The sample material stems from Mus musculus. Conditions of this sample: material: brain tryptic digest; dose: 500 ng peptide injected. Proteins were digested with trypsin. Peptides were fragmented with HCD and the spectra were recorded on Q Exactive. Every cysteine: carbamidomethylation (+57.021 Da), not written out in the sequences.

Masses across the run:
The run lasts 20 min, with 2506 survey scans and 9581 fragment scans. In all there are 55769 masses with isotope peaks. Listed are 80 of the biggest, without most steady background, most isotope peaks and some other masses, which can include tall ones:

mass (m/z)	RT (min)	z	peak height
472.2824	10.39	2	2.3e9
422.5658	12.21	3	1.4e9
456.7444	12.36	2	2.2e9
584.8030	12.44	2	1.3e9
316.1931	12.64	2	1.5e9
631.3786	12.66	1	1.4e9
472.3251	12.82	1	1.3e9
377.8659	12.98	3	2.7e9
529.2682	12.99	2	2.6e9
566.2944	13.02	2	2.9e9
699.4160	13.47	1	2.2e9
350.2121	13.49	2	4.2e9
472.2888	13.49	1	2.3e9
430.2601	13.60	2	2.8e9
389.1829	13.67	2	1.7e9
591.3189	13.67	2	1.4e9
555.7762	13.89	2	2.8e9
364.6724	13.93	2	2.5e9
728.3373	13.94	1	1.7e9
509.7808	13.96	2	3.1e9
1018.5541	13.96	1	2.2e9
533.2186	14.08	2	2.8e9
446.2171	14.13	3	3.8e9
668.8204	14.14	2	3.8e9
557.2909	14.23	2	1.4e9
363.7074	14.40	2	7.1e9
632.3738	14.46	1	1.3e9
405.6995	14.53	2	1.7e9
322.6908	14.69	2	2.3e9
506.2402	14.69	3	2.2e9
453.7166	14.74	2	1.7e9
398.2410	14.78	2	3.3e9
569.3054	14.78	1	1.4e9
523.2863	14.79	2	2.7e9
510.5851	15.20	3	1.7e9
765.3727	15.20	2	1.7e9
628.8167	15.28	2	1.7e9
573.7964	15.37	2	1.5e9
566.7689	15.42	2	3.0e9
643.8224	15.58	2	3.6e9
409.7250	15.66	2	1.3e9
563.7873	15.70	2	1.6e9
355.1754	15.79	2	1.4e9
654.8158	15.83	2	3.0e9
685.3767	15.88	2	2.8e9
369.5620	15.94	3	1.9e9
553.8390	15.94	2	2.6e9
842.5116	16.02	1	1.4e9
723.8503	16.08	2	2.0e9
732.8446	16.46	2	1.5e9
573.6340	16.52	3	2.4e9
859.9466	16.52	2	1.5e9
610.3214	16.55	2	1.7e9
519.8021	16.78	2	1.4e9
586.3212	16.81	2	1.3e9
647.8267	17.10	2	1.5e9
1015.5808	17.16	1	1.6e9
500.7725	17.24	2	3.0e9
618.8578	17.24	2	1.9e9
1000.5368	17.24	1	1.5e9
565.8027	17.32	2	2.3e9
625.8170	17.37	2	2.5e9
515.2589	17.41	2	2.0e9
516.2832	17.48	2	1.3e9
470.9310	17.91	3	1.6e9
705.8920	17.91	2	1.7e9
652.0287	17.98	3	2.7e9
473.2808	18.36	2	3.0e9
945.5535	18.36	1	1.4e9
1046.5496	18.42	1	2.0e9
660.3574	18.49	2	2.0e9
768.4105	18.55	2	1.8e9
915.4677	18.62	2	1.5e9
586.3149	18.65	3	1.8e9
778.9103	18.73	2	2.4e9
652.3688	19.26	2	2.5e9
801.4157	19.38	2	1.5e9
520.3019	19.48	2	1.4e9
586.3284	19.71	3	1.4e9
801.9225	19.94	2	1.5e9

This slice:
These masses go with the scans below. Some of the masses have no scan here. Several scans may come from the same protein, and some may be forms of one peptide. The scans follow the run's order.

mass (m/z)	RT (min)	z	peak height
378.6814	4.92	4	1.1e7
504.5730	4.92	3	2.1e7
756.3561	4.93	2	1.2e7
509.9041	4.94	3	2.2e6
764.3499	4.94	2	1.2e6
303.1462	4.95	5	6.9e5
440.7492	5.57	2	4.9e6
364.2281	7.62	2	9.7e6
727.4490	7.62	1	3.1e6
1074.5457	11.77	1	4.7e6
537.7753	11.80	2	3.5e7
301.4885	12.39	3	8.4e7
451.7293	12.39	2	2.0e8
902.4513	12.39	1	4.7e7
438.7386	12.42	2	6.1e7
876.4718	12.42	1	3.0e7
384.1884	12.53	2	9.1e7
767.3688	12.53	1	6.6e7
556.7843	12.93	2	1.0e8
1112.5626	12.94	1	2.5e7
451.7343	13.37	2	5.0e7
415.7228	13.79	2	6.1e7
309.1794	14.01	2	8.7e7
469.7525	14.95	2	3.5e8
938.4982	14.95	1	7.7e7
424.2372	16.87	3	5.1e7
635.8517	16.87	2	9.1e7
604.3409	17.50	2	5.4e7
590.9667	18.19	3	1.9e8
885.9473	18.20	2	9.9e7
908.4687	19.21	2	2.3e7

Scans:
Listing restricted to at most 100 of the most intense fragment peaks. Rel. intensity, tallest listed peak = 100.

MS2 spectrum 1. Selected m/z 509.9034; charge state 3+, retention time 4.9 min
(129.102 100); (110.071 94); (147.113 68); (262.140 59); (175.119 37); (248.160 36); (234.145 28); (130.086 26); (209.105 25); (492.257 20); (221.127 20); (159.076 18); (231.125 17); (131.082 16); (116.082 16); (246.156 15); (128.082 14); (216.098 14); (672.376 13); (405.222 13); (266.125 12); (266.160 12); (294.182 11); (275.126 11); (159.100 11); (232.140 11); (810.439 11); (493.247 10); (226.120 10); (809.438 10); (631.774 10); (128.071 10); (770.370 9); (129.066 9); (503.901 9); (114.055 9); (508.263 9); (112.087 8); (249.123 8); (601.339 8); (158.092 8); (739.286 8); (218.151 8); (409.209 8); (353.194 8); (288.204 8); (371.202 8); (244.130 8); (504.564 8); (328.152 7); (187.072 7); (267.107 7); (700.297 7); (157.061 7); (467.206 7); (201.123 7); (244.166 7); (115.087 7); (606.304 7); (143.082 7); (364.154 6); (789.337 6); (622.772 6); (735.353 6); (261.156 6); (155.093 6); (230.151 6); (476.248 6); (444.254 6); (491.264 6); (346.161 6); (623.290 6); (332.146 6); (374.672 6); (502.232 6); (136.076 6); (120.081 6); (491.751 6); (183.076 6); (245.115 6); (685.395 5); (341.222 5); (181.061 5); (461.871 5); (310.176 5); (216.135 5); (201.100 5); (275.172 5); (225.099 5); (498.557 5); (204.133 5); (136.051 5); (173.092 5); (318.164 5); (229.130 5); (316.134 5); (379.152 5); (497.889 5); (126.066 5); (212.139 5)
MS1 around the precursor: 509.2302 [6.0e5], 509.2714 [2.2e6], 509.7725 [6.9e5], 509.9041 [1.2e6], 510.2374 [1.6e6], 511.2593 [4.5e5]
Best candidate: KHH[Oxidation]EDEIDHHSK
Certainty: likely
Fragment assignments:
129.10	y1-H2O
110.07	imm. H
147.11	y1
234.15	y2
130.09	y1-NH3
266.16	b2
631.77	y10^2+
503.90	parent-H2O^3+
508.26	y4
353.19	y3-H2O
371.20	y3
700.30	y11^2+
467.21	y11^3+
622.77	y10-H2O^2+
623.29	y5
332.15	b5^2+
216.14	y2-H2O

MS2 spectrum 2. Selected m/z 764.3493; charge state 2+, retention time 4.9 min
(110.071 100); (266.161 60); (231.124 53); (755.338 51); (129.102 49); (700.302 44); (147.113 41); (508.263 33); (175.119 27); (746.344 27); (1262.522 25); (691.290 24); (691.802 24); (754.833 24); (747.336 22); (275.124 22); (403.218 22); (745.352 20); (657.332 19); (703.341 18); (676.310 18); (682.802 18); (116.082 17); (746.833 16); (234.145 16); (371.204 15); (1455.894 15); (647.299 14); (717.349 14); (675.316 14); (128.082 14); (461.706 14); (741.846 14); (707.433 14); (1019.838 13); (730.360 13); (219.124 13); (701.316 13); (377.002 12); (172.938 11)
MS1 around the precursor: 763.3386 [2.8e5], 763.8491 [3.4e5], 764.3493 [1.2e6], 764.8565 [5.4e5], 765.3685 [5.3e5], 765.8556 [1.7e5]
Best candidate: no reliable match

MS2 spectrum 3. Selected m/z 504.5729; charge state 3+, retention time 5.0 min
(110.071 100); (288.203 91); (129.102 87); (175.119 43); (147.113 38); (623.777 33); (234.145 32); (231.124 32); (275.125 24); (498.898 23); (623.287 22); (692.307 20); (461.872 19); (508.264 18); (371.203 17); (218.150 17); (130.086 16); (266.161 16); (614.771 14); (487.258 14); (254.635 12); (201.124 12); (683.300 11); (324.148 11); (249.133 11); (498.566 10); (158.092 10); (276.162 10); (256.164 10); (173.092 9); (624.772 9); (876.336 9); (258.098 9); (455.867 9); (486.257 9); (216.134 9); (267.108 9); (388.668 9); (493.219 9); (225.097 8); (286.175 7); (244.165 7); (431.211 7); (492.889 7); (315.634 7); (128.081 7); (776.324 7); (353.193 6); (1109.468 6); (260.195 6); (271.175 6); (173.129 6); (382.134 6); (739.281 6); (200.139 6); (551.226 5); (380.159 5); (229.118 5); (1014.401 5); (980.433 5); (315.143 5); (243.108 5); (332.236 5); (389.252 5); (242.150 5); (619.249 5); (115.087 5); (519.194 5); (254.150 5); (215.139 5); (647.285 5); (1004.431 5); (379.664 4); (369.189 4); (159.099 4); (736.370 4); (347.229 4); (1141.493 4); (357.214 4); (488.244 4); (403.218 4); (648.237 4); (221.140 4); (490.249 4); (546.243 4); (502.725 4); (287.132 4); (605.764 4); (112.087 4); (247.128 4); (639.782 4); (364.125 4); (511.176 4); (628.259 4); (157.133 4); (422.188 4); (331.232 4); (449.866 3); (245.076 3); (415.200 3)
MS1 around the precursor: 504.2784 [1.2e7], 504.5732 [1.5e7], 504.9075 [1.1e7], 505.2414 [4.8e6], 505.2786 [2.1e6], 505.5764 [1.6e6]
Best candidate: KHHEDEIDHHSK
Certainty: near certain
Fragment assignments:
110.07	imm. H
129.10	y1-H2O
147.11	y1
623.78	y10^2+
234.15	y2
275.13	int(HH)
498.90	parent-NH3^3+
623.29	y5
692.31	y11^2+
461.87	y11^3+
508.26	y4
371.20	y3
130.09	y1-NH3
266.16	b2
614.77	y10-H2O^2+
254.64	y4^2+
201.12	int(ID-CO)
683.30	b11^2+
324.15	b5^2+
249.13	b2-NH3
498.57	parent-H2O^3+
216.13	y2-H2O
267.11	int(HE)
388.67	b6^2+
225.10	int(HS)
315.63	b5-NH3^2+
776.32	b6
353.19	y3-H2O
1109.47	y9
382.13	int(HED)
380.16	b6-NH3^2+
229.12	int(ID)
980.43	y8
315.14	b5-H2O^2+
519.19	int(HHED)
647.29	b5
1004.43	b8
379.66	b6-H2O^2+
736.37	y6
1141.49	b9
403.22	b3
490.25	y4-H2O
546.24	y9-H2O^2+
502.73	b8^2+
247.13	int(HH-CO)
639.78	b10^2+
364.13	int(HED-H2O)
511.18	int(HEDE)
245.08	int(ED)

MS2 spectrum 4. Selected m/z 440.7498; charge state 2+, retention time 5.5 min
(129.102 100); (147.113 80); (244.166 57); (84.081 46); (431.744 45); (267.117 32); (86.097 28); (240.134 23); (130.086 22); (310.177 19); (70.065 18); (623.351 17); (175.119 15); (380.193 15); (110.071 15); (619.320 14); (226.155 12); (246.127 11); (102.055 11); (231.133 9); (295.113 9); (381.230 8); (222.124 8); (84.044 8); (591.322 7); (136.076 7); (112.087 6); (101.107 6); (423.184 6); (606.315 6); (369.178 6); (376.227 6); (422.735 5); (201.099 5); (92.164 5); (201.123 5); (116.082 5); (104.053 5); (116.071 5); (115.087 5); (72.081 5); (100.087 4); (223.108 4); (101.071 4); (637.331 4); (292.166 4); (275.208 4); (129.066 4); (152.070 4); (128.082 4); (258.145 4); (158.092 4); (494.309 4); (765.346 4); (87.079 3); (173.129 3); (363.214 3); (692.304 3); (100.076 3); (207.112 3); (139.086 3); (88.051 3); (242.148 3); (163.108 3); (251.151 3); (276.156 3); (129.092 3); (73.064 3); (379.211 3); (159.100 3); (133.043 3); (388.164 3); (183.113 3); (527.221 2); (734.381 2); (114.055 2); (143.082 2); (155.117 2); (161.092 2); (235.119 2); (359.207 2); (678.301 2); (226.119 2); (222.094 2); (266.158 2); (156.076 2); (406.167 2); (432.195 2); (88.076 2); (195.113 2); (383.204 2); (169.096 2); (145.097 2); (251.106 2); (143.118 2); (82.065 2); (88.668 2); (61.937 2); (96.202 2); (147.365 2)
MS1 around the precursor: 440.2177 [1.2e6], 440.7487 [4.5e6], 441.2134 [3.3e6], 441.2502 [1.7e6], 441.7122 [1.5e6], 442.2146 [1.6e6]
Best candidate: EKELHPK
Certainty: near certain
Fragment assignments:
129.10	y1-H2O
147.11	y1
244.17	y2
84.08	imm. K-NH3
431.74	parent-H2O^2+
86.10	imm. L/I
240.13	b2-H2O
130.09	y1-NH3
70.07	imm. P
623.35	y5
380.19	int(ELH)
110.07	imm. H
619.32	b5-H2O
226.16	y2-H2O
102.06	a1
84.04	imm. E-H2O
101.11	imm. K
369.18	b3-H2O
376.23	y6^2+
637.33	b5
258.15	b2
494.31	y4
363.21	y3-H2O
251.15	int(LH)
734.38	b6
235.12	int(HP)

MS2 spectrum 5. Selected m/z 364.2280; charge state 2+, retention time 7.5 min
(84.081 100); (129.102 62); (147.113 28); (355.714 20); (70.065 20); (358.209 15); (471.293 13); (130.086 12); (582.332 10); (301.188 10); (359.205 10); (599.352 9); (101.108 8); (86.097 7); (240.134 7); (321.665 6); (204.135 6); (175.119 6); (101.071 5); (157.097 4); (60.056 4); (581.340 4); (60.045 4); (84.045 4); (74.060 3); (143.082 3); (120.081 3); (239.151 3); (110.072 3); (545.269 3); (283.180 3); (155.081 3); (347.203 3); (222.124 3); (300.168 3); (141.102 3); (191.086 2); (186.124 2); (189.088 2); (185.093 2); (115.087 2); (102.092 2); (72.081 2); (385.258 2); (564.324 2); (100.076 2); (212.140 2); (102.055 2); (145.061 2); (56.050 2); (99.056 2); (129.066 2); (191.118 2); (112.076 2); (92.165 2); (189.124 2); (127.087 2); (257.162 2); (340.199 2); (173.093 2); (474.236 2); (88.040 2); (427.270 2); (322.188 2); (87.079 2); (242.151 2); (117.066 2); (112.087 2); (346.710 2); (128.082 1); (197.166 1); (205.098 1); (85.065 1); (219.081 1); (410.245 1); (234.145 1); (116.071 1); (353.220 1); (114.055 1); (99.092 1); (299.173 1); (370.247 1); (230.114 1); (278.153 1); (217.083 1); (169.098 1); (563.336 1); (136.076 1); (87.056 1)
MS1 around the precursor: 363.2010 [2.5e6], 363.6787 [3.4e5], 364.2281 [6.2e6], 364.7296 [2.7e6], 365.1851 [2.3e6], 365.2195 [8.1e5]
Best candidate: KQLGPGK
Certainty: near certain
Fragment assignments:
84.08	imm. K-NH3
129.10	y1-H2O
147.11	y1
355.71	parent-NH3^2+
70.07	imm. P
358.21	y4
471.29	y5
130.09	y1-NH3
582.33	y6-NH3
301.19	y3
599.35	y6
101.11	a1
86.10	imm. L/I
240.13	b2-NH3
204.14	y2
101.07	imm. Q
581.34	b6
84.05	imm. Q-NH3
239.15	b2-H2O
283.18	y3-H2O
186.12	y2-H2O
257.16	b2
340.20	y4-H2O
427.27	b4
410.25	b4-NH3
353.22	b3-NH3
299.17	int(QLG)
370.25	b3
563.34	b6-H2O

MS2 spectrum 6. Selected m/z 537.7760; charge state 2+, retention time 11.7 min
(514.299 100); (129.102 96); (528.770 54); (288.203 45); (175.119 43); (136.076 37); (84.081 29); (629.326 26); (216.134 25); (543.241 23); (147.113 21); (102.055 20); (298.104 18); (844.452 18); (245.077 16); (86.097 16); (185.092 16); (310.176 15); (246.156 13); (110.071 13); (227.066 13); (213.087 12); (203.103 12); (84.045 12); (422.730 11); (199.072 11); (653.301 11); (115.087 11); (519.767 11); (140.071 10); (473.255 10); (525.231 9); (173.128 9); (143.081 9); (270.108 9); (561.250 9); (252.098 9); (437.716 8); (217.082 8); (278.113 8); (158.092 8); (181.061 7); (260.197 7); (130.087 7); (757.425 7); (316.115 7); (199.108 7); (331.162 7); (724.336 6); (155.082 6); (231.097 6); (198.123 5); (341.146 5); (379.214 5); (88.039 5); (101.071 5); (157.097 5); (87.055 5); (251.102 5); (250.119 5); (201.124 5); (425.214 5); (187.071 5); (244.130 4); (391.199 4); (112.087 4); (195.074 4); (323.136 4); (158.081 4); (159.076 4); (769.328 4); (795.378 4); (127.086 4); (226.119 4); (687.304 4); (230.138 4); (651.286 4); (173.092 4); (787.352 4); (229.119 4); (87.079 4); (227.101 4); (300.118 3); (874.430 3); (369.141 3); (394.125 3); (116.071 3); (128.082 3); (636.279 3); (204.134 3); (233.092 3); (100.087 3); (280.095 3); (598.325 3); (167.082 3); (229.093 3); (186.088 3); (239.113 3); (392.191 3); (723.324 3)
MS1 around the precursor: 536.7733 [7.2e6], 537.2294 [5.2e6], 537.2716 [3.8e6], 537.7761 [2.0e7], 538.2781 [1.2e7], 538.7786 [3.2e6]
Best candidate: ETSKDPELR
Certainty: near certain
Fragment assignments:
514.30	y4
528.77	parent-H2O^2+
288.20	y2
175.12	y1
84.08	imm. K-NH3
629.33	y5
543.24	b5-H2O
102.06	a1
844.45	y7
86.10	imm. L/I
213.09	b2-H2O
203.10	a2
84.05	imm. E-H2O
422.73	y7^2+
473.26	y8^2+
561.25	b5
158.09	y1-NH3
757.43	y6
331.16	int(SKD)
231.10	b2
379.21	y6^2+
88.04	imm. D
112.09	imm. R-NH3
787.35	b7
300.12	b3-H2O

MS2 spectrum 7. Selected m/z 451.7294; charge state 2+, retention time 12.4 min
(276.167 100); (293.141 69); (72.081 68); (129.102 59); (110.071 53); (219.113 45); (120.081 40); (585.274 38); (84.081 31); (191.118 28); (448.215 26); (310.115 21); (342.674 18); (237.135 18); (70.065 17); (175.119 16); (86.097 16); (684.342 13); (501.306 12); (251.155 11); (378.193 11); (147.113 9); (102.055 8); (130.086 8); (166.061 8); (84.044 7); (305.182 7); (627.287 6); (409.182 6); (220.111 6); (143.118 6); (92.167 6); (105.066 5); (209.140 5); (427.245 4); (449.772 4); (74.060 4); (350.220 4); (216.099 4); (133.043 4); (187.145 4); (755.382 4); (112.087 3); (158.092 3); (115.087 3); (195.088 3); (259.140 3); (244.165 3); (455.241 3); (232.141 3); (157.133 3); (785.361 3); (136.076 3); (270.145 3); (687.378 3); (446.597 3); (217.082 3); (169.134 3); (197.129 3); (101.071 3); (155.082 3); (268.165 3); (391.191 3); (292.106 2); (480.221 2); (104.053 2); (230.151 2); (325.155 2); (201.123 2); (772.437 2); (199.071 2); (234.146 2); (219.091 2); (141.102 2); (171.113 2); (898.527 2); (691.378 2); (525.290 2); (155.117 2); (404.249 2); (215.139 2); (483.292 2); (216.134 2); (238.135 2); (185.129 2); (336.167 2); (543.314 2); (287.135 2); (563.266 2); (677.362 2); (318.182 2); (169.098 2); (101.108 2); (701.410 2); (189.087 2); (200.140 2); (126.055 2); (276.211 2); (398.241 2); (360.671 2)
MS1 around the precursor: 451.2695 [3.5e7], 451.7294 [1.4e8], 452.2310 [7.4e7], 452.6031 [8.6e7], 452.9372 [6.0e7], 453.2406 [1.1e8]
Best candidate: FAVHGDTR
Certainty: near certain
Fragment assignments:
276.17	y2
293.14	y5^2+
72.08	imm. V
110.07	imm. H
219.11	b2
120.08	imm. F
585.27	y5
191.12	a2
448.22	y4
310.12	int(HGD)
342.67	y6^2+
237.14	int(VH)
175.12	y1
684.34	y6
378.19	y7^2+
627.29	b6
409.18	int(VHGD)
143.12	int(AV-CO)
209.14	int(VH-CO)
427.25	a4
74.06	imm. T
216.10	y4-NH3^2+
755.38	y7
112.09	imm. R-NH3
158.09	y1-NH3
195.09	int(HG)
259.14	y2-NH3
455.24	b4
217.08	int(DT)
391.19	y3
199.07	int(DT-H2O)
171.11	int(AV)
318.18	b3
189.09	int(DT-CO)

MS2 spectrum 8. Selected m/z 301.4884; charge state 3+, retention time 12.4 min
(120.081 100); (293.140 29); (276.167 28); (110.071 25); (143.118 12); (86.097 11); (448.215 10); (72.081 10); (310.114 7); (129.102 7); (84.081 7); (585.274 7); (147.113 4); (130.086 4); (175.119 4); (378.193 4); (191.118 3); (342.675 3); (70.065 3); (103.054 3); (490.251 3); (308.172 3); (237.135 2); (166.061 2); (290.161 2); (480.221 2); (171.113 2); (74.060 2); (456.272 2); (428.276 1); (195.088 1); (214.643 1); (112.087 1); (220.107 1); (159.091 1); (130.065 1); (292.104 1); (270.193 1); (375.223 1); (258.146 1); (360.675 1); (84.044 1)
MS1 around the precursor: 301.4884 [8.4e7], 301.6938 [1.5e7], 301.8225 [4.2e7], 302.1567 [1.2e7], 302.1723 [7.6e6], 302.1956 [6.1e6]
Same neutral mass as scan 7, at another charge and at about the same time. Recurring here: scan 7's y1, y2, y4, y5, y5^2+, y6^2+ and y7^2+.
Best candidate: FAVHGDTR
Certainty: near certain
Fragment assignments:
120.08	imm. F
293.14	y5^2+
276.17	y2
110.07	imm. H
143.12	int(AV-CO)
448.22	y4
72.08	imm. V
310.11	int(HGD)
585.27	y5
175.12	y1
378.19	y7^2+
191.12	a2
342.68	y6^2+
308.17	int(AVH)
237.14	int(VH)
171.11	int(AV)
74.06	imm. T
195.09	int(HG)
112.09	imm. R-NH3

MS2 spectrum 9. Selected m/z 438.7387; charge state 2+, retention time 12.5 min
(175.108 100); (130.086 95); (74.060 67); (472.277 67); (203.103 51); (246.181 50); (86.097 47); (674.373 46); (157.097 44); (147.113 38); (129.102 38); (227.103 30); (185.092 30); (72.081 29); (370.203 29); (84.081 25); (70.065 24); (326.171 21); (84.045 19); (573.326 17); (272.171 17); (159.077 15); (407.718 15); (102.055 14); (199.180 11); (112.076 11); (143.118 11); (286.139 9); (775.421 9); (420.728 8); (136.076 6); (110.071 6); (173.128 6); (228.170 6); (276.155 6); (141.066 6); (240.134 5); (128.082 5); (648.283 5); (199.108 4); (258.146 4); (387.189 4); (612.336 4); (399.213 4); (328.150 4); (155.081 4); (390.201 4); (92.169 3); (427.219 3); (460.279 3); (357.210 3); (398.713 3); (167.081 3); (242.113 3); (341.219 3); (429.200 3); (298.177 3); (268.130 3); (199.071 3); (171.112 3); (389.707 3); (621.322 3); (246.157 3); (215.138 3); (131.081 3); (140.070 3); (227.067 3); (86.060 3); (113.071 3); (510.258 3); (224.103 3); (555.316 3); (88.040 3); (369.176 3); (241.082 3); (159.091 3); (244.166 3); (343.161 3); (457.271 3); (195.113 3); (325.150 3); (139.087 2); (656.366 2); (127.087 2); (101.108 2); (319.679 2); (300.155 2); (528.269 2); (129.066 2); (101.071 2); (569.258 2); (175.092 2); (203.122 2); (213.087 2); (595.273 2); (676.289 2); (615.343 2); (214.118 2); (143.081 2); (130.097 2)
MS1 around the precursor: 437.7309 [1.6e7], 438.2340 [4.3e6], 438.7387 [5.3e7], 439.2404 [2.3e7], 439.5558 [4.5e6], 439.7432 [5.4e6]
Best candidate: TTTTPEVK
Certainty: near certain
Fragment assignments:
175.11	a2
130.09	y1-NH3
74.06	a1
472.28	y4
203.10	b2
246.18	y2
674.37	y6
147.11	y1
129.10	y1-H2O
227.10	int(PE)
185.09	b2-H2O
72.08	imm. V
84.08	imm. K-NH3
70.07	imm. P
326.17	int(PEV)
84.05	imm. E-H2O
573.33	y5
102.06	imm. E
286.14	b3-H2O
775.42	y7
228.17	y2-H2O
276.16	a3
199.11	int(TP)
387.19	b4-H2O
328.15	int(TPE)
427.22	int(TPEV)
357.21	y3-H2O
429.20	int(TTPE)
171.11	int(TP-CO)
555.32	y5-H2O
656.37	y6-H2O
101.11	imm. K
300.16	int(TTP)

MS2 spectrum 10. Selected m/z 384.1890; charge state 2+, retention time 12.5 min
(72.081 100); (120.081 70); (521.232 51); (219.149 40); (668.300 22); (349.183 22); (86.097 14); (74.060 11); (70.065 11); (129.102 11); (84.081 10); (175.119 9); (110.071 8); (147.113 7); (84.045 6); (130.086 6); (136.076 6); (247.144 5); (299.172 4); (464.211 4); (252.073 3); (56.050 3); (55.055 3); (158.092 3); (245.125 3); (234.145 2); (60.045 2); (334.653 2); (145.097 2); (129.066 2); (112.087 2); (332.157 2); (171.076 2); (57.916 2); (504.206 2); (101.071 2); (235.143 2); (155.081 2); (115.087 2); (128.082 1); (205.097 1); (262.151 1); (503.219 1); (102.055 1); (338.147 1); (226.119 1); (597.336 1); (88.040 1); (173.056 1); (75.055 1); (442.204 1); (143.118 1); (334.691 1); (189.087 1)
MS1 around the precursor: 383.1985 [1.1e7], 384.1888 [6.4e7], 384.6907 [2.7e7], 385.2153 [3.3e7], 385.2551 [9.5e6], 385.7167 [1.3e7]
Best candidate: VFGDSSR
Certainty: near certain
Fragment assignments:
72.08	imm. V
120.08	imm. F
521.23	y5
219.15	a2
668.30	y6
349.18	y3
175.12	y1
247.14	b2
464.21	y4
158.09	y1-NH3
245.13	y2-NH3
60.05	imm. S
334.65	y6^2+
112.09	imm. R-NH3
332.16	y3-NH3
504.21	y5-NH3
205.10	int(FG)
262.15	y2
503.22	y5-H2O
88.04	imm. D
173.06	int(GD)

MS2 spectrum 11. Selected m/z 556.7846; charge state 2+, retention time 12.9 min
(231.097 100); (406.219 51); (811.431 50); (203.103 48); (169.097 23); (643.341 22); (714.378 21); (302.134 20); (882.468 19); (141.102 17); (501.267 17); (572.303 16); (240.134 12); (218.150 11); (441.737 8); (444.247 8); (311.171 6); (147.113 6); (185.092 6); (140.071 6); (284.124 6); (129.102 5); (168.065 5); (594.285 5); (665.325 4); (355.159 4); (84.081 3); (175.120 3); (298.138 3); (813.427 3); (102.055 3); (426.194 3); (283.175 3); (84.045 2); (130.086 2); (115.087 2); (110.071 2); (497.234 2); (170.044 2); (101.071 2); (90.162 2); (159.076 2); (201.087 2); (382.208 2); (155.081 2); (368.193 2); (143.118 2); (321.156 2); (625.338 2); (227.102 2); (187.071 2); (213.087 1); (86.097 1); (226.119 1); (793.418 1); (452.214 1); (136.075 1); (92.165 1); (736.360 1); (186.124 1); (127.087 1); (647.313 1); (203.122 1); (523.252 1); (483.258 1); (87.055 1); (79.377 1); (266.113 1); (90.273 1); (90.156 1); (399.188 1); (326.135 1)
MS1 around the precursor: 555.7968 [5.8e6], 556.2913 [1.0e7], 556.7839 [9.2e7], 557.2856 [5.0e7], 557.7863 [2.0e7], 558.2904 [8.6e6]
Best candidate: TEAPAAAGPEAK
Certainty: near certain
Fragment assignments:
231.10	b2
406.22	y9^2+
811.43	y9
203.10	a2
169.10	int(AP)
643.34	y7
714.38	y8
302.13	b3
882.47	y10
141.10	int(AP-CO)
501.27	y5
572.30	y6
240.13	int(APA)
218.15	y2
441.74	y10^2+
444.25	y4
311.17	int(APAA)
147.11	y1
284.12	b3-H2O
129.10	y1-H2O
594.29	b7-H2O
355.16	int(AGPE)
84.08	imm. K-NH3
298.14	int(EAP)
102.06	imm. E
84.05	imm. E-H2O
130.09	y1-NH3
201.09	int(EA)
155.08	int(GP)
368.19	int(PAAAG)
227.10	int(PE)
213.09	b2-H2O
226.12	int(AGP)
793.42	y9-H2O
452.21	b5-H2O
127.09	int(GP-CO)
523.25	b6-H2O
483.26	y5-H2O
399.19	b4

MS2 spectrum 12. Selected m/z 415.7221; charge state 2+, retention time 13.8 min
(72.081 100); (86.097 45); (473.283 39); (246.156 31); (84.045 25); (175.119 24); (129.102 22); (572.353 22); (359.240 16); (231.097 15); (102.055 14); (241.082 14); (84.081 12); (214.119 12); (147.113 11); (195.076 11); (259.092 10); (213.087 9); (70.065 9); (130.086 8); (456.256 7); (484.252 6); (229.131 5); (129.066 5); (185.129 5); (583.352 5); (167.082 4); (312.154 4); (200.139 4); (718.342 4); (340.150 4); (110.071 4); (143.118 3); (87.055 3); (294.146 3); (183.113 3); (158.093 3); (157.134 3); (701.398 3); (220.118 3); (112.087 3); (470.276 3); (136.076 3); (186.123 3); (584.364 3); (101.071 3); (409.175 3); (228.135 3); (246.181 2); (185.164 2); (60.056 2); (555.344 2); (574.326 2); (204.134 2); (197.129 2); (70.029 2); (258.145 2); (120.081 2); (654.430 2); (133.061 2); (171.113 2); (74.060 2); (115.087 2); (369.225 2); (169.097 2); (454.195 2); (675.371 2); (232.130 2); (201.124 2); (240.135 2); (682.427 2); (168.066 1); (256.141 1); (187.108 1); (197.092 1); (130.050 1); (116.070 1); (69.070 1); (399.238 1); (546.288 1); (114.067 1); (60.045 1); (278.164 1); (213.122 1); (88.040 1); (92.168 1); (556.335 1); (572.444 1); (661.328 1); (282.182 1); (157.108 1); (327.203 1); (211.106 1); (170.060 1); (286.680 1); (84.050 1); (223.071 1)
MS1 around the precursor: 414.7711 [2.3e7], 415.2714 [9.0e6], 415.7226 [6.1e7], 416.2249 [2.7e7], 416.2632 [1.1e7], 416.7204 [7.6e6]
Best candidate: EEVNIAR
Certainty: near certain
Fragment assignments:
72.08	imm. V
86.10	imm. L/I
473.28	y4
246.16	y2
84.05	imm. E-H2O
175.12	y1
572.35	y5
359.24	y3
231.10	a2
102.06	a1
241.08	b2-H2O
214.12	int(VN)
259.09	b2
456.26	y4-NH3
229.13	y2-NH3
185.13	int(IA)
200.14	int(NI-CO)
340.15	b3-H2O
87.06	imm. N
158.09	y1-NH3
157.13	int(IA-CO)
701.40	y6
112.09	imm. R-NH3
186.12	int(VN-CO)
228.14	int(NI)
454.20	b4-H2O
278.16	y5-NH3^2+
157.11	y1-H2O
327.20	int(VNI)
286.68	y5^2+

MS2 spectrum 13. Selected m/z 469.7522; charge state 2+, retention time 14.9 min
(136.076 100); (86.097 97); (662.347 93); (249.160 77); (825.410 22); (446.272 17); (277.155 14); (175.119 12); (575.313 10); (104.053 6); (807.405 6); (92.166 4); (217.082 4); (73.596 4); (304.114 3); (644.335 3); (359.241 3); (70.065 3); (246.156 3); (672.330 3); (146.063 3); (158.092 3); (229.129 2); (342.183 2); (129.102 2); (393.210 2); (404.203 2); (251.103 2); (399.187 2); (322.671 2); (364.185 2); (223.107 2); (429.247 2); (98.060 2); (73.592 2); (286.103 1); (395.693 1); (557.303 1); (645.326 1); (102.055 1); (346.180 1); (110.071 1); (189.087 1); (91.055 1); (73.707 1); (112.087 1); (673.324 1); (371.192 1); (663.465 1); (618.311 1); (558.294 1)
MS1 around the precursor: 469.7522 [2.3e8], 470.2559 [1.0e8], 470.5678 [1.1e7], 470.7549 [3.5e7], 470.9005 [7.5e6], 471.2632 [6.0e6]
Best candidate: LYSESLAR
Certainty: near certain
Fragment assignments:
136.08	imm. Y
86.10	imm. L/I
662.35	y6
249.16	a2
825.41	y7
446.27	y4
277.16	b2
175.12	y1
575.31	y5
807.41	y7-H2O
217.08	int(SE)
304.11	int(SES)
644.34	y6-H2O
359.24	y3
246.16	y2
158.09	y1-NH3
229.13	y2-NH3
404.20	y7-H2O^2+
251.10	int(YS)
322.67	y6-H2O^2+
364.19	b3
223.11	int(YS-CO)
429.25	y4-NH3
286.10	int(SES-H2O)
557.30	y5-H2O
645.33	y6-NH3
102.06	imm. E
346.18	b3-H2O
189.09	int(SE-CO)
112.09	imm. R-NH3

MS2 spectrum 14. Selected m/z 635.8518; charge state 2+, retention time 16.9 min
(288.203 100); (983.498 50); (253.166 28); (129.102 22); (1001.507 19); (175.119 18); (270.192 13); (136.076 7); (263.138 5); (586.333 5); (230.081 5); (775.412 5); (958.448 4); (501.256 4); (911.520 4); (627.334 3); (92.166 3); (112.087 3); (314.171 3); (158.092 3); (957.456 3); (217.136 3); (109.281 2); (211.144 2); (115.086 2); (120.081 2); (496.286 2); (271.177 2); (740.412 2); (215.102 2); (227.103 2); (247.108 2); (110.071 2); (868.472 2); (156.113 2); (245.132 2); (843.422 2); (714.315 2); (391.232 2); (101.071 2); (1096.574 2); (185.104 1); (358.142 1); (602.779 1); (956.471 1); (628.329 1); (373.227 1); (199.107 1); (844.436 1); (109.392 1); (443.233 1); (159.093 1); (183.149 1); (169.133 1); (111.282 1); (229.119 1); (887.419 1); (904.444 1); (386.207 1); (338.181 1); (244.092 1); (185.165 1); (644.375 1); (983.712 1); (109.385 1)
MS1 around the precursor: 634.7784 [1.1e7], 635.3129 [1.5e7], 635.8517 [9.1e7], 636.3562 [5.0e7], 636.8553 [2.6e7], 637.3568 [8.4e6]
Best candidate: LRPEMLQDLR
Certainty: near certain
Fragment assignments:
288.20	y2
983.50	b8
253.17	b2-NH3
1001.51	y8
175.12	y1
270.19	b2
775.41	y6
501.26	y8^2+
627.33	b5
112.09	imm. R-NH3
314.17	b5^2+
158.09	y1-NH3
217.14	int(ML-CO)
496.29	b4
271.18	y2-NH3
740.41	b6
227.10	int(PE)
868.47	b7
245.13	int(ML)
714.32	int(PEMLQD)
101.07	imm. Q
1096.57	b9
358.14	int(PEM)
199.11	int(PE-CO)
229.12	int(DL)
887.42	y7-NH3
904.44	y7
386.21	y3-NH3
244.09	int(QD)
644.38	y5

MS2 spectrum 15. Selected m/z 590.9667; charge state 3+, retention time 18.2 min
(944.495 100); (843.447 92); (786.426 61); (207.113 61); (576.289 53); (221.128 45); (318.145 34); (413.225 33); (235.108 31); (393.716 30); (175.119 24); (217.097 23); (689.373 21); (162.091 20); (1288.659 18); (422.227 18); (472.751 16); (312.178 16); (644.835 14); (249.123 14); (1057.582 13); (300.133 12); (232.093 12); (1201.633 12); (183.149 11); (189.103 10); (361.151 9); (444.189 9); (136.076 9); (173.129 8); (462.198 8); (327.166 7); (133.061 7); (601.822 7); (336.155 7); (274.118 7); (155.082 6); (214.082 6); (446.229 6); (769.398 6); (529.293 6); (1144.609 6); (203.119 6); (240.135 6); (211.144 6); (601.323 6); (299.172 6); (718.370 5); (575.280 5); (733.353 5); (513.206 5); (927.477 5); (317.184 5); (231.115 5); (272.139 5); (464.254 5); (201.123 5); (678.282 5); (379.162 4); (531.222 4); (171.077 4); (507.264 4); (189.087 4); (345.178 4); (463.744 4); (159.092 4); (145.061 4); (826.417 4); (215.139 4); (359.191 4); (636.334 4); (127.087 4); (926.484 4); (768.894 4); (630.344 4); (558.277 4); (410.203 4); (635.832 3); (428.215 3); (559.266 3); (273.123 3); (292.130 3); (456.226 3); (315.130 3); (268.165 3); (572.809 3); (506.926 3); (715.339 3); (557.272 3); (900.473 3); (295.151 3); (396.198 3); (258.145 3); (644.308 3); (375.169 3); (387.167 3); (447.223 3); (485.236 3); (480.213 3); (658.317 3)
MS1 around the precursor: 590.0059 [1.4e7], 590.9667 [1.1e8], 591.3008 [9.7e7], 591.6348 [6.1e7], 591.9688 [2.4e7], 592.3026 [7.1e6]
Best candidate: FSTFSGSITGPLYTHR
Certainty: near certain
Fragment assignments:
944.50	y8
843.45	y7
786.43	y6
576.29	y4
221.13	int(TF-CO)
318.15	b3-H2O
413.23	y3
235.11	b2
393.72	y6^2+
175.12	y1
217.10	b2-H2O
689.37	y5
1288.66	y12
422.23	y7^2+
472.75	y8^2+
312.18	y2
644.84	y12^2+
249.12	int(TF)
1057.58	y9
232.09	int(SGS)
1201.63	y11
183.15	int(PL-CO)
136.08	imm. Y
173.13	int(SI-CO)
601.82	y11^2+ isotope
336.16	b3
274.12	int(FSG-H2O)
155.08	int(GP)
214.08	int(SGS-H2O)
769.40	y6-NH3
529.29	y9^2+
1144.61	y10
240.14	int(GSI-H2O)
211.14	int(PL)
601.32	y11^2+
718.37	y13^2+
927.48	y8-NH3
201.12	int(SI)
379.16	int(FSGS)
171.08	int(ST-H2O)
189.09	int(ST)
345.18	int(SGSI)
463.74	y8-H2O^2+
145.06	int(SG)
826.42	y7-NH3
215.14	int(IT)
359.19	int(GSIT)
636.33	y12-H2O^2+ isotope
127.09	int(GP-CO)
926.48	y8-H2O
768.89	y14^2+
558.28	y4-H2O
635.83	y12-H2O^2+
559.27	y4-NH3
292.13	int(FSG)
268.17	int(GPL)
572.81	y10^2+
295.15	y2-NH3
396.20	y3-NH3
258.15	int(GSI)

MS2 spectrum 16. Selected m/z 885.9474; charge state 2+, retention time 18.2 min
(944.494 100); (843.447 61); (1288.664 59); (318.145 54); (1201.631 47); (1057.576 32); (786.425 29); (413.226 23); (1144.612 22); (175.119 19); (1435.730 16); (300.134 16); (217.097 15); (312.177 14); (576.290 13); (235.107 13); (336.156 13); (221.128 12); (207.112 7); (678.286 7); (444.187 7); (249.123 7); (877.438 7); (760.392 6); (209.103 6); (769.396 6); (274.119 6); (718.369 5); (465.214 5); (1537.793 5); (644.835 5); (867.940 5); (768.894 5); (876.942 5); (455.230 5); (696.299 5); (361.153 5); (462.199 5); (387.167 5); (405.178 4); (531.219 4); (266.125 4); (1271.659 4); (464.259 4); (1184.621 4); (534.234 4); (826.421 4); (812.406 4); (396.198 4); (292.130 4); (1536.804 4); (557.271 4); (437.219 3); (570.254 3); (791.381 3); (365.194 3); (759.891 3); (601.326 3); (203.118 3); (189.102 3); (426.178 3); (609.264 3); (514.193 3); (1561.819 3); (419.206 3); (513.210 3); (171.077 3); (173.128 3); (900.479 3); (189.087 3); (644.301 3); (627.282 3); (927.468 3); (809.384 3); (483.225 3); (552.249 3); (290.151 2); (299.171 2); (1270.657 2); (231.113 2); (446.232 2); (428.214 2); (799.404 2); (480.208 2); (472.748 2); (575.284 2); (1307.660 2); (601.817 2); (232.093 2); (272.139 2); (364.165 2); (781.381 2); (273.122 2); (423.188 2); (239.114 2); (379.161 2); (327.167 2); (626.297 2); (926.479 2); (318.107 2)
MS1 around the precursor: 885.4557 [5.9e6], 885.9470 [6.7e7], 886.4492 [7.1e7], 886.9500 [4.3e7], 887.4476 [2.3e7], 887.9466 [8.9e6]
Same neutral mass as scan 15, at another charge and at about the same time. Recurring here: that scan's y9, y10, y11, y11^2+, y12, y12^2+, y13^2+ and y14^2+.
Best candidate: FSTFSGSITGPLYTHR
Certainty: near certain
Fragment assignments:
944.49	y8
843.45	y7
1288.66	y12
318.15	b3-H2O
1201.63	y11
1057.58	y9
786.43	y6
413.23	y3
1144.61	y10
175.12	y1
1435.73	y13
217.10	b2-H2O
312.18	y2
576.29	y4
235.11	b2
336.16	b3
221.13	int(TF-CO)
207.11	a2
249.12	int(TF)
877.44	parent-NH3^2+
769.40	y6-NH3
274.12	int(FSG-H2O)
718.37	y13^2+
465.21	b4-H2O
644.84	y12^2+
768.89	y14^2+
876.94	parent-H2O^2+
455.23	a4
696.30	b7-H2O
826.42	y7-NH3
812.41	y15^2+
396.20	y3-NH3
292.13	int(FSG)
570.25	b5
759.89	y14-H2O^2+
601.33	y11^2+
609.26	b6-H2O
171.08	int(ST-H2O)
189.09	int(ST)
627.28	b6
927.47	y8-NH3
809.38	b8-H2O
483.23	b4
552.25	b5-H2O
1270.66	y12-H2O
231.11	int(TF-H2O)
472.75	y8^2+
232.09	int(SGS)
423.19	int(STFS)
239.11	int(TH)
379.16	int(FSGS)
926.48	y8-H2O

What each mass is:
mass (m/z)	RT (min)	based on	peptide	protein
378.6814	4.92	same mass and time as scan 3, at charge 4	KHHEDEIDHHSK	Atp5if1
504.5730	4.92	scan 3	KHHEDEIDHHSK	Atp5if1
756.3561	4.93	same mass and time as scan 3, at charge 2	KHHEDEIDHHSK	Atp5if1
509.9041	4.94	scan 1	KHH[Oxidation]EDEIDHHSK (uncertain)	Atp5if1, if the peptide is right
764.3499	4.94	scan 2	not assigned	-
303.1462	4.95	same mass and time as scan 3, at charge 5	KHHEDEIDHHSK	Atp5if1
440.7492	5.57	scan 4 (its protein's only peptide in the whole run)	EKELHPK	Ndufv3 (rests on one peptide)
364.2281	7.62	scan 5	KQLGPGK	Slc1a2
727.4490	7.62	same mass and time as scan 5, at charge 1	KQLGPGK	Slc1a2
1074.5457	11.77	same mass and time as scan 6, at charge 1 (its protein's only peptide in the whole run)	ETSKDPELR	Spr (rests on one peptide)
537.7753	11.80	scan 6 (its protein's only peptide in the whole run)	ETSKDPELR	Spr (rests on one peptide)
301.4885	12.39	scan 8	FAVHGDTR	Tppp
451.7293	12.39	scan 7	FAVHGDTR	Tppp
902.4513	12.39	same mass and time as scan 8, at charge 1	FAVHGDTR	Tppp
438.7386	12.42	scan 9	TTTTPEVK	Map1b
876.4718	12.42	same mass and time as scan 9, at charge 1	TTTTPEVK	Map1b
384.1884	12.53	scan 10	VFGDSSR	Ina (or a close relative)
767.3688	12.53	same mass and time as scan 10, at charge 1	VFGDSSR	Ina (or a close relative)
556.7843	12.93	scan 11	TEAPAAAGPEAK	Basp1
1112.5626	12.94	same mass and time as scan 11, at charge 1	TEAPAAAGPEAK	Basp1
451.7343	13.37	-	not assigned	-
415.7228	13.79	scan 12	EEVNIAR	Septin3
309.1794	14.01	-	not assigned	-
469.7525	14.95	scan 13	LYSESLAR	Gdi1 (or a close relative)
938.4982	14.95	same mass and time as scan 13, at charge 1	LYSESLAR	Gdi1 (or a close relative)
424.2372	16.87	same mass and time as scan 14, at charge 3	LRPEMLQDLR	Hpca
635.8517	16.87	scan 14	LRPEMLQDLR	Hpca
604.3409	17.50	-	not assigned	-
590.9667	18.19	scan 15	FSTFSGSITGPLYTHR	Nefm
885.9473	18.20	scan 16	FSTFSGSITGPLYTHR	Nefm
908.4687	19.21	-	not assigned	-